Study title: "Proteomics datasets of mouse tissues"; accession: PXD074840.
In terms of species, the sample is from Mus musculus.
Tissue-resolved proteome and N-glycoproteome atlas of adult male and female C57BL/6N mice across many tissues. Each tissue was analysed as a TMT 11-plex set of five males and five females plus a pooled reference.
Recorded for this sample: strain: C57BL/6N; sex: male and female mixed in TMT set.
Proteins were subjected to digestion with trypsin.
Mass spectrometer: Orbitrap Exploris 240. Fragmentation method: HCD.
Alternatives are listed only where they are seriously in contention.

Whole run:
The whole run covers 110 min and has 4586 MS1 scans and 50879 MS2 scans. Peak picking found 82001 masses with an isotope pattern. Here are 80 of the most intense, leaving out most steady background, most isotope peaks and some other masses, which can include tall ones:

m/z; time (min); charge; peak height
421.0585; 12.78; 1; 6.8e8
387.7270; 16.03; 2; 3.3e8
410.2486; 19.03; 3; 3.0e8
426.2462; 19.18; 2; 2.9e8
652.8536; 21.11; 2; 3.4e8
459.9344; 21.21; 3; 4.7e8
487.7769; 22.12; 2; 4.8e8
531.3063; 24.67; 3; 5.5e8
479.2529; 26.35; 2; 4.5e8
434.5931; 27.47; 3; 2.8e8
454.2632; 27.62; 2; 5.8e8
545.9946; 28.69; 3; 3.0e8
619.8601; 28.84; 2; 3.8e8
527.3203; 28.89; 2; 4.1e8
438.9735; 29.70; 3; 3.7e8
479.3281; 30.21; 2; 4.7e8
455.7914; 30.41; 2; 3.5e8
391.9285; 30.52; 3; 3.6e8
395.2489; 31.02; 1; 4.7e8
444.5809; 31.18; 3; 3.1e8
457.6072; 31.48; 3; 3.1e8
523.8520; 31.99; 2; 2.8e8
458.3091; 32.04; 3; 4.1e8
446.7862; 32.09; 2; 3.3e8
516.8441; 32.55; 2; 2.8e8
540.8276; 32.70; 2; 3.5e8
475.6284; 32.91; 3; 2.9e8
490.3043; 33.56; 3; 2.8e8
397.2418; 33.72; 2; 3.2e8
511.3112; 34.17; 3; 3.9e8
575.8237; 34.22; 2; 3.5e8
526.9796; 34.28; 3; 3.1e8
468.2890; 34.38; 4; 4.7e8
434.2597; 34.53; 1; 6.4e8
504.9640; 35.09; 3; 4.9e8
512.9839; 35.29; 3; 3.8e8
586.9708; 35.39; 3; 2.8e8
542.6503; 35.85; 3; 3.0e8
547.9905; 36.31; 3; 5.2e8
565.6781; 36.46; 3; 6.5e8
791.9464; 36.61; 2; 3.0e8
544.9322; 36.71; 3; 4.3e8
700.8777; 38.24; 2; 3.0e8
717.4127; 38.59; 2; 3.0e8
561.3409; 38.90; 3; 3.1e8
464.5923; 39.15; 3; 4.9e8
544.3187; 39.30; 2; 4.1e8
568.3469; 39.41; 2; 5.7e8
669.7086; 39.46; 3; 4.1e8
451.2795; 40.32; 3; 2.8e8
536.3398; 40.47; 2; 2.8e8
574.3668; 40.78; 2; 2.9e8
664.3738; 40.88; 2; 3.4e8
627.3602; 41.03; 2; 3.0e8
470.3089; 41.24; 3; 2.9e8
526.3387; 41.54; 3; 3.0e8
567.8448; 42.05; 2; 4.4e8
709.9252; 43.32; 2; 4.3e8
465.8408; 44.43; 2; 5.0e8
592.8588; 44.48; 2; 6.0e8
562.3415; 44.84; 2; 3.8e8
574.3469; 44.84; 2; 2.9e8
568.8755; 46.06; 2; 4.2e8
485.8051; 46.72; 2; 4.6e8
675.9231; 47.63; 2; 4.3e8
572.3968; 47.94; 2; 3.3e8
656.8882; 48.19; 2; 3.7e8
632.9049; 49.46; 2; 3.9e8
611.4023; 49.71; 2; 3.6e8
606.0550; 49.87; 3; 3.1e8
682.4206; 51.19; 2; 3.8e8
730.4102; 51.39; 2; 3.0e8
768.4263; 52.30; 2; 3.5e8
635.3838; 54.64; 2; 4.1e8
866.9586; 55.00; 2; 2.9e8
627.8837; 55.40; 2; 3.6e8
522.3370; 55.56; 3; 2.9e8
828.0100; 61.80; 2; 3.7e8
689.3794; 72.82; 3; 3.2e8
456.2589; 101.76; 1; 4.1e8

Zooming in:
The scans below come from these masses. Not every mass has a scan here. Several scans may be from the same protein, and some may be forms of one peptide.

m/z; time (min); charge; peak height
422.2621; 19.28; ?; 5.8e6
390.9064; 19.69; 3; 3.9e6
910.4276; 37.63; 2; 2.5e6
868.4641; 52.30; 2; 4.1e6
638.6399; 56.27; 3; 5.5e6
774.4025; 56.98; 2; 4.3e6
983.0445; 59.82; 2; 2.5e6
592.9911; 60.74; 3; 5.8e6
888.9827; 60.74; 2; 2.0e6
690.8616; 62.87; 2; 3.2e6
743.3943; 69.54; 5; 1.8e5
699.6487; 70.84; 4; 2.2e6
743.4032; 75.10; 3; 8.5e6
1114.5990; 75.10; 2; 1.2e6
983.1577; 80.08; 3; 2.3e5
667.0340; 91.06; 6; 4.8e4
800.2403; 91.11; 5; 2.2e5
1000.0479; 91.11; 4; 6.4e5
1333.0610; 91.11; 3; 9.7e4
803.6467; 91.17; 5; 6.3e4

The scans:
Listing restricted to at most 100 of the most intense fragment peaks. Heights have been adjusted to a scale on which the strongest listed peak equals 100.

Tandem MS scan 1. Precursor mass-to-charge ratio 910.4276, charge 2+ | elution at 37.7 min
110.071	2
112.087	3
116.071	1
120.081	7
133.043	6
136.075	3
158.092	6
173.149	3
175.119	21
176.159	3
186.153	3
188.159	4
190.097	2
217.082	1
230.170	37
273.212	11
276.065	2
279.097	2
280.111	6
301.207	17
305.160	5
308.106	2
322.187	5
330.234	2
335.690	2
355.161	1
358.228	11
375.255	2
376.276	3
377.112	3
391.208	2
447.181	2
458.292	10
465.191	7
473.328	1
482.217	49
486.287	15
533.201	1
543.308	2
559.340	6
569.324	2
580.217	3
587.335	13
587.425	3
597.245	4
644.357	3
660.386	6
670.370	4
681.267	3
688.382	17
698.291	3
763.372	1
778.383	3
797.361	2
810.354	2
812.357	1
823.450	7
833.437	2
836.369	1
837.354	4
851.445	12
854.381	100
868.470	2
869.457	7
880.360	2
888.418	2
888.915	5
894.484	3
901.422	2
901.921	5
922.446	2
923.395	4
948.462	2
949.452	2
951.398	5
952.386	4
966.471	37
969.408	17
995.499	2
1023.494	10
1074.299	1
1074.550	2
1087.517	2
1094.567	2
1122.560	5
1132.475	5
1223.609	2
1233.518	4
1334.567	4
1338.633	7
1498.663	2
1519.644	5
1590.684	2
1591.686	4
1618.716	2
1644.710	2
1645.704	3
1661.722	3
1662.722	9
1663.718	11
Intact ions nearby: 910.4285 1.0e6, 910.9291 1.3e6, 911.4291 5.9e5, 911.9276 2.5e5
Peak annotations: y(1) = 175.119, y(2) = 322.187, y(3) = 482.217, y(4) = 597.245, y(5) = 698.291, y(6) = 797.361, y(7) = 854.381, y(8) = 969.408, y(9) = 1132.475, y(10) = 1233.518, y(11) = 1334.567, y(13) = 1519.644, b(1) = 301.207, b(2) = 358.228, b(3) = 486.287, b(4) = 587.335, b(5) = 688.382, b(6) = 851.445, b(7) = 966.471, b(8) = 1023.494, b(9) = 1122.560, b(10) = 1223.609, b(11) = 1338.633, b(12) = 1498.663, y(1)-NH3 = 158.092, y(2)-NH3 = 305.160, y(3)-NH3 = 465.191, y(4)-NH3 = 580.217, y(5)-NH3 = 681.267, y(7)-H2O = 836.369, y(7)-NH3 = 837.354, y(8)-H2O = 951.398, y(8)-NH3 = 952.386, b(4)-H2O = 569.324, b(5)-H2O = 670.370, b(6)-H2O = 833.437, b(7)-H2O = 948.462, b(7)-NH3 = 949.452, a(1) = 273.212, a(2) = 330.234, a(3) = 458.292, a(4) = 559.340, a(5) = 660.386, a(6) = 823.450, a(8) = 995.499, a(9) = 1094.567, precursor-H2O 2+ = 901.422, precursor-NH3 2+ = 901.921, internal TD = 217.082, internal DC(cam) = 276.065, internal YN(deam) = 279.097, internal C(cam)F-CO = 280.111, internal C(cam)F = 308.106, internal TDC(cam) = 377.112, R-NH3 immonium = 112.087, F immonium = 120.081, C(cam) immonium = 133.043, Y immonium = 136.075, whole tag = 230.170
Candidate: (tmt)-AGQTTYN(deam)GVTDC(cam)FR - very high
From: Electrogenic aspartate/glutamate antiporter SLC25A13, mitochondrial (Slc25a13, Q9QXX4)

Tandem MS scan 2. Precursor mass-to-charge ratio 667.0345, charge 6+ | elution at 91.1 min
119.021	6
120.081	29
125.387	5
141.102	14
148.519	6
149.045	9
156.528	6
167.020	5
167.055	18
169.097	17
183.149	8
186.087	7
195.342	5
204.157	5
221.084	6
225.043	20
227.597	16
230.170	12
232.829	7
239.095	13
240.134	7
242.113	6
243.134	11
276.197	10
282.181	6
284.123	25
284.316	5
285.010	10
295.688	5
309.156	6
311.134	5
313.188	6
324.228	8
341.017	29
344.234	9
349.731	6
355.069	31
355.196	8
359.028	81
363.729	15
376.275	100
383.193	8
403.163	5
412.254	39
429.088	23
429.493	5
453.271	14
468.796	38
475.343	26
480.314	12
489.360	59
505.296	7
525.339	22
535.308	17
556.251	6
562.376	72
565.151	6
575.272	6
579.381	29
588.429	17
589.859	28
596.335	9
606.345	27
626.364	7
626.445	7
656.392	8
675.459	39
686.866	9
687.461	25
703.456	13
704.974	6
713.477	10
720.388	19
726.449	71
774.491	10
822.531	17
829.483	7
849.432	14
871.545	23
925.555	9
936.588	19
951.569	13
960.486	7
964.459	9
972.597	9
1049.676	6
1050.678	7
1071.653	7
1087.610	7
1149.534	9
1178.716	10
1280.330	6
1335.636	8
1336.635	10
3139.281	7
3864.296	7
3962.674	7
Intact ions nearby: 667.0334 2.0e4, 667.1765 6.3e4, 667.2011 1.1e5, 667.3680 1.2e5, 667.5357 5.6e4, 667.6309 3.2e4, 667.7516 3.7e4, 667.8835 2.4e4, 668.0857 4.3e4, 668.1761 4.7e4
Peak annotations: y(1) = 376.275, y(2) = 489.360, y(3) = 588.429, y(4) = 703.456, y(5) = 774.491, y(6) = 871.545, y(7) = 972.597, y(8) = 1071.653, b(3) = 535.308, b(4) = 606.345, b(5) = 720.388, b(6) = 849.432, b(7) = 964.459, b(9) = 1149.534, b(11) = 1335.636, internal PAA = 240.134, internal SPG = 242.113, internal PAD = 284.123, internal LAGA = 313.188, internal PGSL = 355.196, internal PADV = 383.193, F immonium = 120.081, whole tag = 230.170, b(11) M+1 = 1336.635
Candidate: (tmt)-ASFANEDGQVSPGSLLLAGAIAGMPAASLVTPADVIK(tmt) - high
From: Electrogenic aspartate/glutamate antiporter SLC25A13, mitochondrial (Slc25a13, Q9QXX4)
Looks chimeric with: (tmt)-HLVFPLLEFLSVK(tmt) (3+), giving y(2) = 475.343, b(2) = 480.314, y(3) = 562.376, b(3) = 579.381, y(4) = 675.459, b(4) = 726.449, y(5) = 822.531, b(6) = 936.588, y(6) = 951.569, b(7) = 1049.676, b(8) = 1178.716

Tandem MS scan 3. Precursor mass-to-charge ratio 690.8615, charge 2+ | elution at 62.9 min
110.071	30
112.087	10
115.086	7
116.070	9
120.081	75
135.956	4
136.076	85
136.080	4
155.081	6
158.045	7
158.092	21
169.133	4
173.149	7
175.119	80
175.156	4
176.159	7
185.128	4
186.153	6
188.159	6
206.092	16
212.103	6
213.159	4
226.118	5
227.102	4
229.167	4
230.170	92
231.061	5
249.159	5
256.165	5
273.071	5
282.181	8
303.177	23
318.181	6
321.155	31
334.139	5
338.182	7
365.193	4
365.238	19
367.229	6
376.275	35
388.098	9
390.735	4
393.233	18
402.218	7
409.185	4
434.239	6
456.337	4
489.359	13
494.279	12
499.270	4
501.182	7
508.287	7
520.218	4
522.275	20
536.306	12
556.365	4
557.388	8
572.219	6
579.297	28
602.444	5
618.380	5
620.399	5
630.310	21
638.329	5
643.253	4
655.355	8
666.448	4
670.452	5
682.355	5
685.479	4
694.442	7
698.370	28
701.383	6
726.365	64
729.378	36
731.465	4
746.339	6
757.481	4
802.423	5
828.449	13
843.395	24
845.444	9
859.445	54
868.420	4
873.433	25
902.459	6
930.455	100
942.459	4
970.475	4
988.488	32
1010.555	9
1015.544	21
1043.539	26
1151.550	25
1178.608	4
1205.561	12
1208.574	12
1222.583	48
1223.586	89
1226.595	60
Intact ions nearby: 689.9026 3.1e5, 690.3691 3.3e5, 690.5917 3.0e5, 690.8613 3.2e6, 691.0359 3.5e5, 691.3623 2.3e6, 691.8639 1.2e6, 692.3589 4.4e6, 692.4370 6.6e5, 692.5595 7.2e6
Peak annotations: y(1) = 175.119, y(2) = 338.182, y(4) = 508.287, y(5) = 655.355, y(6) = 802.423, y(7) = 859.445, y(8) = 988.488, b(1) = 393.233, b(2) = 522.275, b(3) = 579.297, b(4) = 726.365, b(5) = 873.433, b(6) = 930.455, b(7) = 1043.539, y(1)-NH3 = 158.092, y(2)-NH3 = 321.155, y(3)-NH3 = 434.239, y(5)-NH3 = 638.329, y(8)-H2O = 970.475, a(1) = 365.238, a(2) = 494.279, a(4) = 698.370, a(6) = 902.459, a(7) = 1015.544, internal FGL = 318.181, internal EGF = 334.139, internal GFFG = 409.185, R-NH3 immonium = 112.087, F immonium = 120.081, Y immonium = 136.076, whole tag = 230.170
Candidate: (tmt)-YEGFFGLYR - very high
From: Electrogenic aspartate/glutamate antiporter SLC25A13, mitochondrial (Slc25a13, Q9QXX4) (or a close relative)

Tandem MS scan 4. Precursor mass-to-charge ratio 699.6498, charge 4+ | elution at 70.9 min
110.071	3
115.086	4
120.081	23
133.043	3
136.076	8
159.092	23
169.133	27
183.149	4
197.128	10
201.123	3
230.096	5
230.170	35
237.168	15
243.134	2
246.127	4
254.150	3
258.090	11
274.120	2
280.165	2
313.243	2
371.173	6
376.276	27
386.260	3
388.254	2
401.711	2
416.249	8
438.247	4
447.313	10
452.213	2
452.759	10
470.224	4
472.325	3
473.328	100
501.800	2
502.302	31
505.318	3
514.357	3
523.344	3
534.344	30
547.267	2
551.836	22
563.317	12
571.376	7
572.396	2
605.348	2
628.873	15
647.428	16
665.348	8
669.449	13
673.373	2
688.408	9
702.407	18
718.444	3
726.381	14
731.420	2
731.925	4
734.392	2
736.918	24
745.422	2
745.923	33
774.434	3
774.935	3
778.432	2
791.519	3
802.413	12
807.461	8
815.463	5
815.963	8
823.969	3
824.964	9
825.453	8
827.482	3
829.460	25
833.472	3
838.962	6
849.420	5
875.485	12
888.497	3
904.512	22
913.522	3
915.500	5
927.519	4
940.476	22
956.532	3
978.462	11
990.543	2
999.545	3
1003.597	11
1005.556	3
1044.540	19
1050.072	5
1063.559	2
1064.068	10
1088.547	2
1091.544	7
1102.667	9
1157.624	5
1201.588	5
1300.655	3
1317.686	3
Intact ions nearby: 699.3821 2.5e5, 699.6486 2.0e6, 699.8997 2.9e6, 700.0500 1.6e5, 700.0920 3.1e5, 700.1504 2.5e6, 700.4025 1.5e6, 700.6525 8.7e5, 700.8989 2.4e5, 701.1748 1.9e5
Peak annotations: y(1) = 376.276, y(2) = 473.328, y(2) 2+ = 237.168, y(3) = 572.396, y(4) = 669.449, b(1) = 416.249, b(2) = 563.317, b(3) = 726.381, b(4) = 825.453, b(5) = 940.476, b(8) = 1201.588, b(9) = 1300.655, b(10) 2+ = 829.460, b(12) 2+ = 927.519, b(14) 2+ = 999.545, b(15) 2+ = 1064.068, b(14)-H2O 2+ = 990.543, a(1) = 388.254, internal PVG = 254.150, internal PVGSE = 470.224, internal GVK(tmt) = 514.357, internal GGVK(tmt) = 571.376, F immonium = 120.081, Y immonium = 136.076, W immonium = 159.092, whole tag = 230.170
Candidate: (tmt)-WFYVDFGGVK(tmt)PVGSEPVPK(tmt) - very high
From: Electrogenic aspartate/glutamate antiporter SLC25A13, mitochondrial (Slc25a13, Q9QXX4)

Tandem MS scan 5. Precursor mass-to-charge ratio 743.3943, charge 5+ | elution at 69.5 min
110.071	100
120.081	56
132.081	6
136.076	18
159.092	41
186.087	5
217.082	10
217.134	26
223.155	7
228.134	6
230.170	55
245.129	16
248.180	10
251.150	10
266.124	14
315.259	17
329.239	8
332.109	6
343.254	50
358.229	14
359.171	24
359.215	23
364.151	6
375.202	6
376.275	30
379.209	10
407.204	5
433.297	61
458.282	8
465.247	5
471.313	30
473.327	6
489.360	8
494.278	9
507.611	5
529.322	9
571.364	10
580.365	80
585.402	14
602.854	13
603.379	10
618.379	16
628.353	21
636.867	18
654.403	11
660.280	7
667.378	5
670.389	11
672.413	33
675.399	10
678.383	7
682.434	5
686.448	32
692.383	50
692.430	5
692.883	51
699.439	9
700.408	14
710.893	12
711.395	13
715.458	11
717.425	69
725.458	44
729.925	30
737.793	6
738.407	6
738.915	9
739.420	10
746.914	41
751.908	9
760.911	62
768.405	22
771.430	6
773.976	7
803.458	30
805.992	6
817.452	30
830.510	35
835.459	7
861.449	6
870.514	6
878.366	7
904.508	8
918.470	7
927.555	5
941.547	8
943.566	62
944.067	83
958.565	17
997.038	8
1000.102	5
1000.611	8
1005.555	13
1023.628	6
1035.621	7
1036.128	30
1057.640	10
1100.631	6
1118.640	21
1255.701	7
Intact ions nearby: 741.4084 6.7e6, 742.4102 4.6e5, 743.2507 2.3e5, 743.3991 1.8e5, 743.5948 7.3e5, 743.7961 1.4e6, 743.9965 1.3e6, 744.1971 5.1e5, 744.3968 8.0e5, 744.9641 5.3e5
Peak annotations: y(1) = 376.275, y(2) = 433.297, y(3) = 580.365, y(4) = 717.425, y(4) 2+ = 359.215, y(5) = 830.510, y(6) = 958.565, y(7) = 1057.640, y(7) 2+ = 529.322, y(8) 2+ = 602.854, y(9) 2+ = 667.378, y(10) 2+ = 710.893, y(11) 2+ = 768.405, y(12) 2+ = 861.449, y(13) 2+ = 918.470, b(1) = 358.229, b(2) = 471.313, b(3) = 618.379, b(4) = 675.399, b(5) = 803.458, b(6) = 904.508, b(7) = 1005.555, b(8) = 1118.640, b(9) = 1255.701, b(9) 2+ = 628.353, b(10) 2+ = 692.383, b(11) 2+ = 760.911, b(11) 3+ = 507.611, b(12) 2+ = 817.452, y(6)-NH3 = 941.547, b(8)-H2O = 1100.631, b(11)-H2O 2+ = 751.908, internal GQ = 186.087, internal SE = 217.082, internal PF-CO = 217.134, internal IH-CO = 223.155, internal VQ = 228.134, internal PF = 245.129, internal IH = 251.150, internal HQ = 266.124, internal DSE = 332.109, internal PFN = 359.171, internal SEF = 364.151, internal FVQ = 375.202, internal IHQ = 379.209, internal PFNWD = 660.280, H immonium = 110.071, F immonium = 120.081, W immonium = 159.092, whole tag = 230.170, b(10) 2+ M+1 = 692.883, y(10) 2+ M+1 = 711.395
Candidate: (tmt)-QIFGQTTIHQHIPFNWDSEFVQLHFGK(tmt) - very high
From: Electrogenic aspartate/glutamate antiporter SLC25A13, mitochondrial (Slc25a13, Q9QXX4)

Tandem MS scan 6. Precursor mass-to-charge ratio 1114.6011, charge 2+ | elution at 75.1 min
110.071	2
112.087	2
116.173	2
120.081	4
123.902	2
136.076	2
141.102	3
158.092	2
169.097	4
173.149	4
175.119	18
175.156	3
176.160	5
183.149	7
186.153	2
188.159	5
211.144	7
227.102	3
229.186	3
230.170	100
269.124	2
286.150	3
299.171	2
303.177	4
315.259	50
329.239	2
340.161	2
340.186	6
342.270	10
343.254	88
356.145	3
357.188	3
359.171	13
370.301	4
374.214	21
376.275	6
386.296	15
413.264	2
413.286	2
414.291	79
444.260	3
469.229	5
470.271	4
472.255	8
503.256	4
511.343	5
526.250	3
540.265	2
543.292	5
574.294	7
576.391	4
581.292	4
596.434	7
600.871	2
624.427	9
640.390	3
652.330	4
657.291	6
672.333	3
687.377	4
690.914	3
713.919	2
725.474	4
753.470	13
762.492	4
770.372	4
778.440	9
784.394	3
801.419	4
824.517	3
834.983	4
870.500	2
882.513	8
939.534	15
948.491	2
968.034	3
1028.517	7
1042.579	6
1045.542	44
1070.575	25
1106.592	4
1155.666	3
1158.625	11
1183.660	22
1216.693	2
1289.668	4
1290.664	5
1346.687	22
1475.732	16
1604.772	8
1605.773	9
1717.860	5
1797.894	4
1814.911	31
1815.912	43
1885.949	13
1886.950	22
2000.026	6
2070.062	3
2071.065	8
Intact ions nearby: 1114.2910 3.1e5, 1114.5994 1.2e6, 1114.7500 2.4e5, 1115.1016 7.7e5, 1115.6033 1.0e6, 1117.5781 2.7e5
Peak annotations: y(1) = 175.119, y(2) = 303.177, y(3) = 374.214, y(4) = 503.256, y(5) = 574.294, y(6) = 687.377, y(7) = 801.419, y(8) = 948.491, y(9) = 1045.542, y(10) = 1158.625, y(11) = 1289.668, y(12) = 1346.687, y(13) = 1475.732, y(14) = 1604.772, y(15) = 1717.860, y(16) = 1814.911, y(17) = 1885.949, b(1) = 343.254, b(2) = 414.291, b(3) = 511.343, b(4) = 624.427, b(5) = 753.470, b(6) = 882.513, b(7) = 939.534, b(8) = 1070.575, b(9) = 1183.660, y(1)-NH3 = 158.092, y(2)-NH3 = 286.150, y(3)-NH3 = 357.188, y(7)-NH3 = 784.394, y(9)-NH3 = 1028.517, y(16)-NH3 = 1797.894, a(1) = 315.259, a(2) = 386.296, a(4) = 596.434, a(5) = 725.474, a(8) = 1042.579, a(9) = 1155.666, internal AP-CO = 141.102, internal AP = 169.097, internal PL-CO = 183.149, internal PL = 211.144, internal NLA = 299.171, internal PLE = 340.186, internal PFN = 359.171, internal PLEE = 469.229, internal LPFN = 472.255, internal PLEEG = 526.250, internal PFNLA = 543.292, internal PLEEGM = 657.291, internal PFNLAE = 672.333, R-NH3 immonium = 112.087, F immonium = 120.081, whole tag = 230.170, y(11) M+1 = 1290.664, y(14) M+1 = 1605.773, y(16) M+1 = 1815.912, y(17) M+1 = 1886.950
Candidate: (tmt)-IAPLEEGMLPFNLAEAQR - very high
From: Electrogenic aspartate/glutamate antiporter SLC25A13, mitochondrial (Slc25a13, Q9QXX4)

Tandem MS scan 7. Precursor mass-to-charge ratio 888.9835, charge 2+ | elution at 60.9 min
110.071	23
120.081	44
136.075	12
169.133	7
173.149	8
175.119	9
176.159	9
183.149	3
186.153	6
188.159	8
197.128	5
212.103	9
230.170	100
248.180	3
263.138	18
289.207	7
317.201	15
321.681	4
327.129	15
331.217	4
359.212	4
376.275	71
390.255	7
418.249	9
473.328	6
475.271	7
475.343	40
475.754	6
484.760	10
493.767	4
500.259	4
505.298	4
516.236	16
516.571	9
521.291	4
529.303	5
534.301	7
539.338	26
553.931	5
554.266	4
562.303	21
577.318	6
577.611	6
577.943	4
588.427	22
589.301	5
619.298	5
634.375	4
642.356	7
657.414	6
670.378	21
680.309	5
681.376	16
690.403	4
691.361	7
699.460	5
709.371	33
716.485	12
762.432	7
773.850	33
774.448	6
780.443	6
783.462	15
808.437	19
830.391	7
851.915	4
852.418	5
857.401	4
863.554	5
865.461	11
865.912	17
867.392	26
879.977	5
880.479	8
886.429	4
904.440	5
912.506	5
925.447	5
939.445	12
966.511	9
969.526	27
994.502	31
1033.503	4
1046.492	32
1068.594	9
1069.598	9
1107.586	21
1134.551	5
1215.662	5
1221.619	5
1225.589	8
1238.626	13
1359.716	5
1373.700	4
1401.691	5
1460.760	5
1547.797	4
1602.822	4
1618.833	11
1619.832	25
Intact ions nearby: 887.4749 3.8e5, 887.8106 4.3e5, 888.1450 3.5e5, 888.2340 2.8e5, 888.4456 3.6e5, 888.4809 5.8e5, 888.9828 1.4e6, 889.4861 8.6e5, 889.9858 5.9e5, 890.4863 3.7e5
Peak annotations: y(1) = 376.275, y(2) = 539.338, y(3) = 670.378, y(4) = 783.462, y(5) = 912.506, y(6) = 969.526, y(7) = 1068.594, y(8) = 1215.662, y(10) = 1359.716, y(11) = 1460.760, b(1) = 317.201, b(2) = 418.249, b(3) = 475.271, b(4) = 562.303, b(5) = 709.371, b(6) = 808.437, b(7) = 865.461, b(8) = 994.502, b(9) = 1107.586, b(10) = 1238.626, b(11) = 1401.691, b(5)-H2O = 691.361, a(1) = 289.207, a(2) = 390.255, a(5) = 681.376, a(6) = 780.443, a(8) = 966.511, a(11) = 1373.700, precursor-H2O 2+ = 879.977, F immonium = 120.081, Y immonium = 136.075, whole tag = 230.170, precursor-H2O 2+ M+1 = 880.479, y(7) M+1 = 1069.598
Candidate: (tmt)-STGSFVGELMYK(tmt) - very high
From: Electrogenic aspartate/glutamate antiporter SLC25A13, mitochondrial (Slc25a13, Q9QXX4)

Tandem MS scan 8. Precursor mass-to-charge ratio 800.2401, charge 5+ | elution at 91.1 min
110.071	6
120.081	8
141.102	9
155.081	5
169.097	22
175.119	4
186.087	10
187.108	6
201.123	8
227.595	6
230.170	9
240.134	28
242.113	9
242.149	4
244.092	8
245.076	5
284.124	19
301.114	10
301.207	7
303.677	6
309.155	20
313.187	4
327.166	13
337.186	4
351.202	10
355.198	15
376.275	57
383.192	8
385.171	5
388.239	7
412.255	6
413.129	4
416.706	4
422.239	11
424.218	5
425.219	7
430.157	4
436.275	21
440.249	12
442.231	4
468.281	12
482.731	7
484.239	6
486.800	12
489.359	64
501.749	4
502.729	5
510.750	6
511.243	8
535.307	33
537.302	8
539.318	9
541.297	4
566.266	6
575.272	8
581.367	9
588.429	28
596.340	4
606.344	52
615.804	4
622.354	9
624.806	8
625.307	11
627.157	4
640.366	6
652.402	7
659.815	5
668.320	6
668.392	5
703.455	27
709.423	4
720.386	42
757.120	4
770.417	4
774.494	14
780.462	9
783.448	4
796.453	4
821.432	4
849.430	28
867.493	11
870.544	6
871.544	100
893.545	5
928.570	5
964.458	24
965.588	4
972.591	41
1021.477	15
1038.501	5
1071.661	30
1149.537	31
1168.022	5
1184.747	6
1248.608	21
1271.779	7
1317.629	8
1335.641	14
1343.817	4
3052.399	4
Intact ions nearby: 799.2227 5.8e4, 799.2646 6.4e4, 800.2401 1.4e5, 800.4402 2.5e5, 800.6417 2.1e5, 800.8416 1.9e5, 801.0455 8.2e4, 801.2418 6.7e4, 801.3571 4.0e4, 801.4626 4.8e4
The same neutral mass as scan 2, in a different charge state and at about the same time. Shared peaks include that scan's y(1), y(2), y(3), y(4), y(5), y(6), y(7) and y(8).
Peak annotations: y(1) = 376.275, y(2) = 489.359, y(3) = 588.429, y(4) = 703.455, y(5) = 774.494, y(6) = 871.544, y(6) 2+ = 436.275, y(7) = 972.591, y(7) 2+ = 486.800, y(8) = 1071.661, y(9) = 1184.747, y(10) = 1271.779, b(1) = 301.207, b(2) = 388.239, b(3) = 535.307, b(4) = 606.344, b(5) = 720.386, b(6) = 849.430, b(7) = 964.458, b(8) = 1021.477, b(9) = 1149.537, b(10) = 1248.608, b(11) = 1335.641, b(11)-H2O = 1317.629, a(6) = 821.432, internal PA-CO = 141.102, internal PG = 155.081, internal PA = 169.097, internal AN = 186.087, internal VS = 187.108, internal SL = 201.123, internal PAA = 240.134, internal SPG = 242.113, internal LAG = 242.149, internal NE = 244.092, internal ED = 245.076, internal PAD = 284.124, internal DGQ = 301.114, internal LAGA = 313.187, internal PAAS = 327.166, internal PGSL = 355.198, internal PADV = 383.192, internal TPAD = 385.171, internal ANED = 430.157, internal PAASL = 440.249, internal PGSLL = 468.281, internal PAASLV = 539.318, internal PGSLLL = 581.367, F immonium = 120.081, whole tag = 230.170
Candidate: (tmt)-ASFANEDGQVSPGSLLLAGAIAGMPAASLVTPADVIK(tmt) - very high
From: Electrogenic aspartate/glutamate antiporter SLC25A13, mitochondrial (Slc25a13, Q9QXX4)

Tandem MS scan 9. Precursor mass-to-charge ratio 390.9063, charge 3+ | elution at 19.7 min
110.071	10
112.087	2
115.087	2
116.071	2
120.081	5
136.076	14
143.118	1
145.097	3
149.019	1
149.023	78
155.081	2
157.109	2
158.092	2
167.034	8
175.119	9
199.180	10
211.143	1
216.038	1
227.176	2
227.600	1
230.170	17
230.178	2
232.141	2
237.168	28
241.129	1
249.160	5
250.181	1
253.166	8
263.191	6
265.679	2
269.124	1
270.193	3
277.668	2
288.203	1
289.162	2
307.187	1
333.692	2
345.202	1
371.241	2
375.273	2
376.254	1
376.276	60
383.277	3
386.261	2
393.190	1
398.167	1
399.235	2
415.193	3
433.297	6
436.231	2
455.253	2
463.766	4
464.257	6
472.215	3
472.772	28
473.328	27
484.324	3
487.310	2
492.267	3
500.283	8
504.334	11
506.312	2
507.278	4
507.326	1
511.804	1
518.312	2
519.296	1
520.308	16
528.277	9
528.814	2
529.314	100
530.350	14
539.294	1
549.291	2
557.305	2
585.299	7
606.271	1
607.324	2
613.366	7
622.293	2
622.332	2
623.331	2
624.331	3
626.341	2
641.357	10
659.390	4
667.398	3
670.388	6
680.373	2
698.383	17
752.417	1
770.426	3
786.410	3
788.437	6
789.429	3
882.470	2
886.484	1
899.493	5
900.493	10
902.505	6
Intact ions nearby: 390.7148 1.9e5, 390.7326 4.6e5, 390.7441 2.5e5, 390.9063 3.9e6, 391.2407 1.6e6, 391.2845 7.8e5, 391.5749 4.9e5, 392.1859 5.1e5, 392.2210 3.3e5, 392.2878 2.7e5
Peak annotations: y(1) = 376.276, y(2) = 473.328, y(2) 2+ = 237.168, y(3) = 530.350, y(3) 2+ = 265.679, y(4) = 659.390, y(5) = 788.437, y(6) 2+ = 472.772, y(7) 2+ = 529.314, b(2) = 227.176, b(3) = 383.277, b(5) = 641.357, b(6) = 698.383, y(5)-H2O = 770.426, y(6)-H2O 2+ = 463.766, y(6)-NH3 2+ = 464.257, y(7)-H2O 2+ = 520.308, b(5)-NH3 = 624.331, b(6)-H2O = 680.373, a(2) = 199.180, a(5) = 613.366, a(6) = 670.388, internal GP = 155.081, internal LR = 270.193, internal LRE = 399.235, internal REE = 415.193, internal REEG = 472.215, internal LREE = 528.277, R-NH3 immonium = 112.087, whole tag = 230.170
Candidate: ILREEGPK(tmt) - very high
From: Electrogenic aspartate/glutamate antiporter SLC25A13, mitochondrial (Slc25a13, Q9QXX4)

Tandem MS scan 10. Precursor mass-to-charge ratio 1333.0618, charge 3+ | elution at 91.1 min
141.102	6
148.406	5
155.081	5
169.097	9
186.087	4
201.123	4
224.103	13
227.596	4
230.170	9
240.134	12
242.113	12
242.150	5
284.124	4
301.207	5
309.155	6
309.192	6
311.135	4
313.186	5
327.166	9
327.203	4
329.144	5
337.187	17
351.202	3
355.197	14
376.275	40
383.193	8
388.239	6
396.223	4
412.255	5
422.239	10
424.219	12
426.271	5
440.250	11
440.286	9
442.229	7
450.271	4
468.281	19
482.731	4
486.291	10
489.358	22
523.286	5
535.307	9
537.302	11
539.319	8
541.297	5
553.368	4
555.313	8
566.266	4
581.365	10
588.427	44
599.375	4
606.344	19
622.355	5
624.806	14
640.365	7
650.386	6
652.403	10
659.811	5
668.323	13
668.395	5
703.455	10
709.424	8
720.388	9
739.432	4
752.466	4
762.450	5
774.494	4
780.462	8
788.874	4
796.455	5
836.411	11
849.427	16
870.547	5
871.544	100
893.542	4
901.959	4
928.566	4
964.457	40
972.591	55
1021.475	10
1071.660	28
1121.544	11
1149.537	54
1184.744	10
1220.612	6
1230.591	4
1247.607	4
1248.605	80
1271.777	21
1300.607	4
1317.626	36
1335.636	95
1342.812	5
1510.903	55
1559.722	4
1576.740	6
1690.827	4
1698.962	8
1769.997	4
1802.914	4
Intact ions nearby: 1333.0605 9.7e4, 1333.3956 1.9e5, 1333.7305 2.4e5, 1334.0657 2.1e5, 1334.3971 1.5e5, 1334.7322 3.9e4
Same neutral mass as scan 2, at another charge and at about the same time. Recurring here: that scan's y(1), y(2), y(3), y(4), y(5), y(6), y(7) and y(8).
Peak annotations: y(1) = 376.275, y(2) = 489.358, y(3) = 588.427, y(4) = 703.455, y(5) = 774.494, y(6) = 871.544, y(7) = 972.591, y(8) = 1071.660, y(9) = 1184.744, y(10) = 1271.777, y(11) = 1342.812, y(13) = 1510.903, y(15) = 1698.962, y(16) = 1769.997, b(1) = 301.207, b(2) = 388.239, b(3) = 535.307, b(4) = 606.344, b(5) = 720.388, b(6) = 849.427, b(7) = 964.457, b(8) = 1021.475, b(9) = 1149.537, b(10) = 1248.605, b(11) = 1335.636, b(14) = 1576.740, b(16) = 1802.914, b(10)-H2O = 1230.591, b(11)-H2O = 1317.626, b(14)-NH3 = 1559.722, a(9) = 1121.544, a(10) = 1220.612, internal PA-CO = 141.102, internal PG = 155.081, internal PA = 169.097, internal AN = 186.087, internal SL = 201.123, internal SPG-H2O = 224.103, internal PAA = 240.134, internal SPG = 242.113, internal LAG = 242.150, internal PAD = 284.124, internal LAGA = 313.186, internal PAAS = 327.166, internal SPGS = 329.144, internal PGSL = 355.197, internal PADV = 383.193, internal PAASL = 440.250, internal PGSLL = 468.281, internal PAASLV = 539.319, internal PGSLLL = 581.365, whole tag = 230.170
Candidate: (tmt)-ASFANEDGQVSPGSLLLAGAIAGMPAASLVTPADVIK(tmt) - very high
From: Electrogenic aspartate/glutamate antiporter SLC25A13, mitochondrial (Slc25a13, Q9QXX4)

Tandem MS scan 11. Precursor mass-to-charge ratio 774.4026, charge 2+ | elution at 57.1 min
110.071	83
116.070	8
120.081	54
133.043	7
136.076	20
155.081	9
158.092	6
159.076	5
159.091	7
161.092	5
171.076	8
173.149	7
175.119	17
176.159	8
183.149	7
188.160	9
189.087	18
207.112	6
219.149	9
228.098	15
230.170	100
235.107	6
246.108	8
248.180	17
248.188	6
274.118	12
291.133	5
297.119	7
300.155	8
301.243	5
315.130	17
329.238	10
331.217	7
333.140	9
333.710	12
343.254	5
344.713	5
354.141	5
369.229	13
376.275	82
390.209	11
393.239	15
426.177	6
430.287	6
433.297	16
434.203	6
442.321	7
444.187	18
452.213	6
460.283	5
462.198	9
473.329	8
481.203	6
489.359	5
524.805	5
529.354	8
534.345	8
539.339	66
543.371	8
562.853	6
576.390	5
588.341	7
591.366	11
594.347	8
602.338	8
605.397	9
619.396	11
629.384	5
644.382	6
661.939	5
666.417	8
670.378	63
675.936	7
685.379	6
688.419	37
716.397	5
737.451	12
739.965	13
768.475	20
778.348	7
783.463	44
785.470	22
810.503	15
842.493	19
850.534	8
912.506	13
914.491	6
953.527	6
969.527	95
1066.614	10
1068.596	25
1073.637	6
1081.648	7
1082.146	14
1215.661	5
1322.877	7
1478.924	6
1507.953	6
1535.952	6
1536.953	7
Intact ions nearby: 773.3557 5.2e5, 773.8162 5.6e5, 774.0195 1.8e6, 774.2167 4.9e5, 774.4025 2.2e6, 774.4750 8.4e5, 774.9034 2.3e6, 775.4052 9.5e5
Compared with scan 7, this peptide measures about 229.16 Da lighter. Shared peaks include that scan's y(1), y(2), y(3), y(4), y(5), y(6), y(7) and y(8). Moved by the same mass: scan 7's b(2) to 189.087, b(3) to 246.108, b(4) to 333.140.
Peak annotations: y(1) = 376.275, y(2) = 539.339, y(3) = 670.378, y(4) = 783.463, y(5) = 912.506, y(6) = 969.527, y(7) = 1068.596, y(8) = 1215.661, b(2) = 189.087, b(3) = 246.108, b(4) = 333.140, b(2)-H2O = 171.076, b(3)-H2O = 228.098, b(4)-H2O = 315.130, b(5)-H2O = 462.198, a(2) = 161.092, internal GEL = 300.155, F immonium = 120.081, Y immonium = 136.076, whole tag = 230.170
Candidate: STGSFVGELMYK(tmt) - very high
From: Electrogenic aspartate/glutamate antiporter SLC25A13, mitochondrial (Slc25a13, Q9QXX4)

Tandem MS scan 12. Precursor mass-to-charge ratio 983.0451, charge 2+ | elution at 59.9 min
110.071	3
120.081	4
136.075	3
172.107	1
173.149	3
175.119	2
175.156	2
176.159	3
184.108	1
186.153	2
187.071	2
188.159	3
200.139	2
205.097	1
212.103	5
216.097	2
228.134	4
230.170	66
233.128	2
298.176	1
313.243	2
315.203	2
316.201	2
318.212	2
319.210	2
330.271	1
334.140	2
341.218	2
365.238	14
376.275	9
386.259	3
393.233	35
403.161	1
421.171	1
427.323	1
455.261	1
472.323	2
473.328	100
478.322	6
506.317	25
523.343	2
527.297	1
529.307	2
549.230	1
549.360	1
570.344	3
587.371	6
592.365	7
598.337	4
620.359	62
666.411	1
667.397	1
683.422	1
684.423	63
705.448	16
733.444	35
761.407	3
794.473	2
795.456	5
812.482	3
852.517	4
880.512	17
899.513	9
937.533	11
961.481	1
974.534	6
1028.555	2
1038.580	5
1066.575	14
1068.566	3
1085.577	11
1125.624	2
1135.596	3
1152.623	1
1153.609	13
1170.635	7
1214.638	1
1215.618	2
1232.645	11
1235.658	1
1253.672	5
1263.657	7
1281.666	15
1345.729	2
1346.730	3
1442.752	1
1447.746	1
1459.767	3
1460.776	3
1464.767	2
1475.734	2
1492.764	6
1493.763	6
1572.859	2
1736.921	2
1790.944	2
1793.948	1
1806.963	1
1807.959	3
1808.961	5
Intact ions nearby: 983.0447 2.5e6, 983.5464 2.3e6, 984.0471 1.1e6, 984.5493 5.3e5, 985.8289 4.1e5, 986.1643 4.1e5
Peak annotations: y(1) = 376.275, y(2) = 473.328, y(3) = 587.371, y(4) = 684.423, y(5) = 812.482, y(6) = 899.513, y(7) = 1028.555, y(8) = 1085.577, y(9) = 1232.645, y(10) = 1345.729, y(11) = 1459.767, y(12) = 1572.859, b(1) = 393.233, b(2) = 506.317, b(3) = 620.359, b(4) = 733.444, b(5) = 880.512, b(6) = 937.533, b(7) = 1066.575, b(8) = 1153.609, b(9) = 1281.666, b(11) = 1492.764, y(3)-NH3 = 570.344, y(4)-H2O = 666.411, y(4)-NH3 = 667.397, y(5)-NH3 = 795.456, y(9)-H2O = 1214.638, y(9)-NH3 = 1215.618, y(11)-NH3 = 1442.752, b(8)-H2O = 1135.596, b(9)-H2O = 1263.657, b(11)-NH3 = 1475.734, a(1) = 365.238, a(2) = 478.322, a(3) = 592.365, a(4) = 705.448, a(5) = 852.517, a(7) = 1038.580, a(9) = 1253.672, a(11) = 1464.767, precursor-NH3 2+ = 974.534, internal PN-CO = 184.108, internal GE = 187.071, internal LN-CO = 200.139, internal FG = 205.097, internal PN = 212.103, internal SQ = 216.097, internal LN = 228.134, internal FGE = 334.140, internal LNI = 341.218, internal FGES = 421.171, F immonium = 120.081, Y immonium = 136.075, whole tag = 230.170, y(10) M+1 = 1346.730, y(11) M+1 = 1460.776, b(11) M+1 = 1493.763
Candidate: (tmt)-YLNIFGESQPNPK(tmt) - very high
From: Electrogenic aspartate/glutamate antiporter SLC25A13, mitochondrial (Slc25a13, Q9QXX4)

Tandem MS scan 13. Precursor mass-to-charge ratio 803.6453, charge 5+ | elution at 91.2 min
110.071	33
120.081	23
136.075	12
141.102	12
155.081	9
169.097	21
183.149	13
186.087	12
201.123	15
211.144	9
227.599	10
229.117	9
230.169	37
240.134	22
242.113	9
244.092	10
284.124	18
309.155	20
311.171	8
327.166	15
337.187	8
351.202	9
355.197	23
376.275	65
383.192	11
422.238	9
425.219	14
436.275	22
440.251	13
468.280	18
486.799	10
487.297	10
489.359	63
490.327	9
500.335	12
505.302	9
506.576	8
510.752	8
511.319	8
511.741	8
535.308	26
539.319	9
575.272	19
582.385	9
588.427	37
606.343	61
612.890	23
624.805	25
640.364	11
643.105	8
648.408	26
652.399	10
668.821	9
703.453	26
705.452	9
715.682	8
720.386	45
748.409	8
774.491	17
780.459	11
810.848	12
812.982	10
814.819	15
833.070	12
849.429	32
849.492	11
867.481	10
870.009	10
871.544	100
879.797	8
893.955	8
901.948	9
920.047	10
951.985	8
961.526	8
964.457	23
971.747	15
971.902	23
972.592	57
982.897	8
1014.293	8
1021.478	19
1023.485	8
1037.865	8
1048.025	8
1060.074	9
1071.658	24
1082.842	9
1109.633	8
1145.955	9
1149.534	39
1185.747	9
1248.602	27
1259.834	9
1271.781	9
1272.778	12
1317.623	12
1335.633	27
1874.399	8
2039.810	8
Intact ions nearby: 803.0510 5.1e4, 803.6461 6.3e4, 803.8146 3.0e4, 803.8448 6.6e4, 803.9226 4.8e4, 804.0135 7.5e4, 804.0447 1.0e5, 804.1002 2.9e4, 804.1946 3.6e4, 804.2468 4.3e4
Peak annotations: y(1) = 376.275, y(2) = 489.359, y(3) = 588.427, y(4) = 703.453, y(5) = 774.491, y(6) = 871.544, y(6) 2+ = 436.275, y(7) = 972.592, y(7) 2+ = 486.799, y(8) = 1071.658, y(10) = 1271.781, b(3) = 535.308, b(4) = 606.343, b(5) = 720.386, b(6) = 849.429, b(7) = 964.457, b(8) = 1021.478, b(9) = 1149.534, b(10) = 1248.602, b(11) = 1335.633, b(11)-H2O = 1317.623, internal PA-CO = 141.102, internal PG = 155.081, internal PA = 169.097, internal AN = 186.087, internal SL = 201.123, internal PAA = 240.134, internal SPG = 242.113, internal NE = 244.092, internal PAD = 284.124, internal PAAS = 327.166, internal PGSL = 355.197, internal PADV = 383.192, internal PAASL = 440.251, internal PGSLL = 468.280, internal PAASLV = 539.319, F immonium = 120.081, whole tag = 230.169, y(7) 2+ M+1 = 487.297, y(10) M+1 = 1272.778
Candidate: (tmt)-ASFANEDGQVSPGSLLLAGAIAGM(ox)PAASLVTPADVIK(tmt) selected as M+1 - moderate; (tmt)-ASFANEDGQVSP(ox)GSLLLAGAIAGMPAASLVTPADVIK(tmt) selected as M+1 - very low
From: Electrogenic aspartate/glutamate antiporter SLC25A13, mitochondrial (Slc25a13, Q9QXX4)

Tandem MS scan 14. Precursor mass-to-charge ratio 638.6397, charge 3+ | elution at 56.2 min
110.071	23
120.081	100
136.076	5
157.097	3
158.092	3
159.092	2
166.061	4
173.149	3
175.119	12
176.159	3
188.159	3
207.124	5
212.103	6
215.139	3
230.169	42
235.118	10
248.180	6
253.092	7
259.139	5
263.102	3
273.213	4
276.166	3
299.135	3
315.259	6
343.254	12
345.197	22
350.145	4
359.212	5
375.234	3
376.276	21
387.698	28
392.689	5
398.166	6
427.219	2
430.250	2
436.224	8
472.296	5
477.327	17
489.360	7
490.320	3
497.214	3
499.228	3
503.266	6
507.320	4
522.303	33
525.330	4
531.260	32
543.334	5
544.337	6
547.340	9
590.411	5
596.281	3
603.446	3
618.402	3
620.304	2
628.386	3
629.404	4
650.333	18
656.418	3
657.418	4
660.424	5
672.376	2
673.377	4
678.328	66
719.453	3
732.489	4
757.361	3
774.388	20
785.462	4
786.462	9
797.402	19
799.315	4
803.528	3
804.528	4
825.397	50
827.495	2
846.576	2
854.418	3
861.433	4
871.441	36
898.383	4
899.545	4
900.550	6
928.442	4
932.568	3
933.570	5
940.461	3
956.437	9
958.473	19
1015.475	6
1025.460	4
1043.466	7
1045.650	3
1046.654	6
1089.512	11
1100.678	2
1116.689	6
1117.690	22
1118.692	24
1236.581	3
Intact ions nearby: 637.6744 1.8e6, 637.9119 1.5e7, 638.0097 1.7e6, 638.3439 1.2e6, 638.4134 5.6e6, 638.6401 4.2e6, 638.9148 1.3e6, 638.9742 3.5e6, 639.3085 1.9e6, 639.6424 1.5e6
Peak annotations: y(1) = 175.119, y(2) = 276.166, y(3) = 375.234, y(4) = 522.303, y(6) = 774.388, y(6) 2+ = 387.698, y(7) = 871.441, y(7) 2+ = 436.224, y(8) = 958.473, y(9) = 1089.512, y(10) = 1236.581, b(1) = 345.197, b(3) = 531.260, b(4) = 678.328, b(5) = 825.397, b(6) = 956.437, b(7) = 1043.466, y(1)-NH3 = 158.092, y(2)-NH3 = 259.139, y(5)-NH3 = 620.304, y(6)-NH3 = 757.361, y(7)-NH3 = 854.418, y(7)-H2O 2+ = 427.219, y(8)-H2O = 940.461, b(7)-H2O = 1025.460, a(3) = 503.266, a(4) = 650.333, a(5) = 797.402, a(6) = 928.442, a(7) = 1015.475, internal PH-CO = 207.124, internal PH = 235.118, internal HD = 253.092, internal DF = 263.102, internal PHD = 350.145, internal PHDF = 497.214, internal HDFV = 499.228, internal PHDFV = 596.281, H immonium = 110.071, F immonium = 120.081, whole tag = 230.169
Candidate: (tmt)-N(deam)GEFFMSPHDFVTR - very high
From: Electrogenic aspartate/glutamate antiporter SLC25A13, mitochondrial (Slc25a13, Q9QXX4)

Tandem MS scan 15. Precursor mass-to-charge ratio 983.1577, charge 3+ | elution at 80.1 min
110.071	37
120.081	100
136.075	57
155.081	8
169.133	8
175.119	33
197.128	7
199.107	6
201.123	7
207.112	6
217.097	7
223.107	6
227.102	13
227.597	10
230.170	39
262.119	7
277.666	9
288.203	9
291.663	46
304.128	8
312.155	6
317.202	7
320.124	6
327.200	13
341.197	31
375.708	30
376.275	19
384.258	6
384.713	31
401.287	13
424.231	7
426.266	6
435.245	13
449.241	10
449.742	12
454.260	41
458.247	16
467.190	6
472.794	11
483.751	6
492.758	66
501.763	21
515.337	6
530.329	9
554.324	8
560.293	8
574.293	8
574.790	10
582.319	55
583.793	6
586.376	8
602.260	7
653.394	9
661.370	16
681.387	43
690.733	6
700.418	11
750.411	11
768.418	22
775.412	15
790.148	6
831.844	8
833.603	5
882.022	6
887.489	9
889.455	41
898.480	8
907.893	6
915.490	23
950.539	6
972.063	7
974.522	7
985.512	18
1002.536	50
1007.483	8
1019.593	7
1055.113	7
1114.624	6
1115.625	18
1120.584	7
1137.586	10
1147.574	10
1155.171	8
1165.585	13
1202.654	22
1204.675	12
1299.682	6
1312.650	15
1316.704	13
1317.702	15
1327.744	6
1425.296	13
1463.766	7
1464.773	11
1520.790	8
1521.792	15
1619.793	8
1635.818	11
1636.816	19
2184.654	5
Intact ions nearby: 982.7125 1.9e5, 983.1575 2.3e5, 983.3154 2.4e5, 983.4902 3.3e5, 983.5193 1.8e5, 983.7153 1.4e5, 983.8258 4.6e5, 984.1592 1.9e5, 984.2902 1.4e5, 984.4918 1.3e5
Peak annotations: y(1) = 175.119, y(2) = 288.203, y(3) = 401.287, y(4) = 530.329, y(5) = 661.370, y(6) = 775.412, y(7) = 889.455, y(9) = 1115.625, y(10) = 1202.654, y(11) = 1316.704, y(12) = 1463.766, y(13) = 1520.790, y(14) = 1635.818, b(1) = 317.202, b(2) = 454.260, b(3) = 582.319, b(3) 2+ = 291.663, b(4) = 681.387, b(4) 2+ = 341.197, b(5) = 768.418, b(5) 2+ = 384.713, b(6) = 915.490, b(6) 2+ = 458.247, b(7) 2+ = 501.763, b(8) = 1165.585, b(9) = 1312.650, y(3)-NH3 = 384.258, y(11)-NH3 = 1299.682, b(5)-H2O = 750.411, b(5)-H2O 2+ = 375.708, b(6)-H2O 2+ = 449.241, b(7)-H2O 2+ = 492.758, b(8)-H2O = 1147.574, b(8)-H2O 2+ = 574.293, a(2) = 426.266, a(3) = 554.324, a(4) = 653.394, a(6) = 887.489, a(8) = 1137.586, internal SL = 201.123, internal FN = 262.119, internal FN(deam)G = 320.124, internal FN(deam)GF = 467.190, H immonium = 110.071, F immonium = 120.081, Y immonium = 136.075, whole tag = 230.170, b(6)-H2O 2+ M+1 = 449.742, b(8)-H2O 2+ M+1 = 574.790, y(11) M+1 = 1317.702, y(12) M+1 = 1464.773, y(14) M+1 = 1636.816
Candidate: (tmt)-SHQVSFSYFN(deam)GFNSLLNNMELIR - very high
From: Electrogenic aspartate/glutamate antiporter SLC25A13, mitochondrial (Slc25a13, Q9QXX4)

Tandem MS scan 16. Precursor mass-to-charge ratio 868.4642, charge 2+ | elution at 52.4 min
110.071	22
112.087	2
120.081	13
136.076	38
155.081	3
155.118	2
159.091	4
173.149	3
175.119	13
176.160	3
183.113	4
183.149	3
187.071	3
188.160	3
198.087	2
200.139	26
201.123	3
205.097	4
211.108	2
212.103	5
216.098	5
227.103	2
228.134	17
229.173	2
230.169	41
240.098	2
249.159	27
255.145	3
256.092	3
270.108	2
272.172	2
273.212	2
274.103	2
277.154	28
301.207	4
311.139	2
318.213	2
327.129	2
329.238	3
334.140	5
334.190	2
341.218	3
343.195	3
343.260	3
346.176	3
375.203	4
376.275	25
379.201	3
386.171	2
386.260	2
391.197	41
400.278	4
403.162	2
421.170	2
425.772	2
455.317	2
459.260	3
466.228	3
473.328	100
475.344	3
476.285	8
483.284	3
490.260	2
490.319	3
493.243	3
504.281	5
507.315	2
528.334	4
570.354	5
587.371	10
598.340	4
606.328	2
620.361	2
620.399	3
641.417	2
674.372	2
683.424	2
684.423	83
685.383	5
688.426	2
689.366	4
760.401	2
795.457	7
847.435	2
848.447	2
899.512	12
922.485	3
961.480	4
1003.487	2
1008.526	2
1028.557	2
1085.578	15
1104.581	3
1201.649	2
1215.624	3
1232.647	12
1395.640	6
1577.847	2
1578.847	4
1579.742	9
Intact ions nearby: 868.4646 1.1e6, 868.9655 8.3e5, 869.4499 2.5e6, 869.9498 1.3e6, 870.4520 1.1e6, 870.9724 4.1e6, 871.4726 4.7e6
Compared with scan 12, the neutral mass is about 229.16 Da lighter. The peaks in common include scan 12's y(1), y(2), y(3), y(4), y(6), y(7), y(8) and y(9). Moved by the same mass: scan 12's b(2) to 277.154, b(3) to 391.197, b(4) to 504.281.
Peak annotations: y(1) = 376.275, y(2) = 473.328, y(3) = 587.371, y(4) = 684.423, y(6) = 899.512, y(7) = 1028.557, y(8) = 1085.578, y(9) = 1232.647, b(2) = 277.154, b(3) = 391.197, b(4) = 504.281, y(2)-H2O = 455.317, y(5)-NH3 = 795.457, y(9)-NH3 = 1215.624, a(2) = 249.159, a(4) = 476.285, internal GE = 187.071, internal SQ-H2O = 198.087, internal LN-CO = 200.139, internal FG = 205.097, internal PN = 212.103, internal SQ = 216.098, internal LN = 228.134, internal GES-H2O = 256.092, internal GES = 274.103, internal FGE = 334.140, internal LNI = 341.218, internal NIF = 375.203, internal FGES = 421.170, F immonium = 120.081, Y immonium = 136.076, whole tag = 230.169
Candidate: YLNIFGESQPNPK(tmt) - very high
From: Electrogenic aspartate/glutamate antiporter SLC25A13, mitochondrial (Slc25a13, Q9QXX4)

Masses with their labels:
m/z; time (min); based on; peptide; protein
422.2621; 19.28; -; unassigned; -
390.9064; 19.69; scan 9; ILREEGPK(tmt); Slc25a13
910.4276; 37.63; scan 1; (tmt)-AGQTTYN(deam)GVTDC(cam)FR; Slc25a13
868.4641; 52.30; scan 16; YLNIFGESQPNPK(tmt); Slc25a13
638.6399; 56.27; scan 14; (tmt)-N(deam)GEFFMSPHDFVTR; Slc25a13
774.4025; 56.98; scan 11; STGSFVGELMYK(tmt); Slc25a13
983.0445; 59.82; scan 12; (tmt)-YLNIFGESQPNPK(tmt); Slc25a13
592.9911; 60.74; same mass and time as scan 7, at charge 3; (tmt)-STGSFVGELMYK(tmt); Slc25a13
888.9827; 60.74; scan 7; (tmt)-STGSFVGELMYK(tmt); Slc25a13
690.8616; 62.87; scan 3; (tmt)-YEGFFGLYR; Slc25a13 (or a close relative)
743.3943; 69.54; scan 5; (tmt)-QIFGQTTIHQHIPFNWDSEFVQLHFGK(tmt); Slc25a13
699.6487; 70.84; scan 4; (tmt)-WFYVDFGGVK(tmt)PVGSEPVPK(tmt); Slc25a13
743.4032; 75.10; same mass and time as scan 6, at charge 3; (tmt)-IAPLEEGMLPFNLAEAQR; Slc25a13
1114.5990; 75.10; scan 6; (tmt)-IAPLEEGMLPFNLAEAQR; Slc25a13
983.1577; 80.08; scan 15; (tmt)-SHQVSFSYFN(deam)GFNSLLNNMELIR; Slc25a13
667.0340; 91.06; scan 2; (tmt)-ASFANEDGQVSPGSLLLAGAIAGMPAASLVTPADVIK(tmt); Slc25a13
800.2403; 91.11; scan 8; (tmt)-ASFANEDGQVSPGSLLLAGAIAGMPAASLVTPADVIK(tmt); Slc25a13
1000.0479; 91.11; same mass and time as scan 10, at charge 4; (tmt)-ASFANEDGQVSPGSLLLAGAIAGMPAASLVTPADVIK(tmt); Slc25a13
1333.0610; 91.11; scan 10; (tmt)-ASFANEDGQVSPGSLLLAGAIAGMPAASLVTPADVIK(tmt); Slc25a13
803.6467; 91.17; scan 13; (tmt)-ASFANEDGQVSPGSLLLAGAIAGM(ox)PAASLVTPADVIK(tmt) selected as M+1 (site uncertain); Slc25a13

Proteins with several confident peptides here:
- Scans 1, 2, 3, 4, 5, 6, 7, 8, 9, 10, 11, 12, 13, 14, 15 and 16: 11 peptides of Electrogenic aspartate/glutamate antiporter SLC25A13, mitochondrial (Slc25a13, Q9QXX4). These scans cover residues 30-56, 114-140, 212-234, 293-310, 362-373, 385-393, 510-546, 555-568, 570-577 and 607-625 of its 676 residues. 1 of the peptides could also come from a close relative.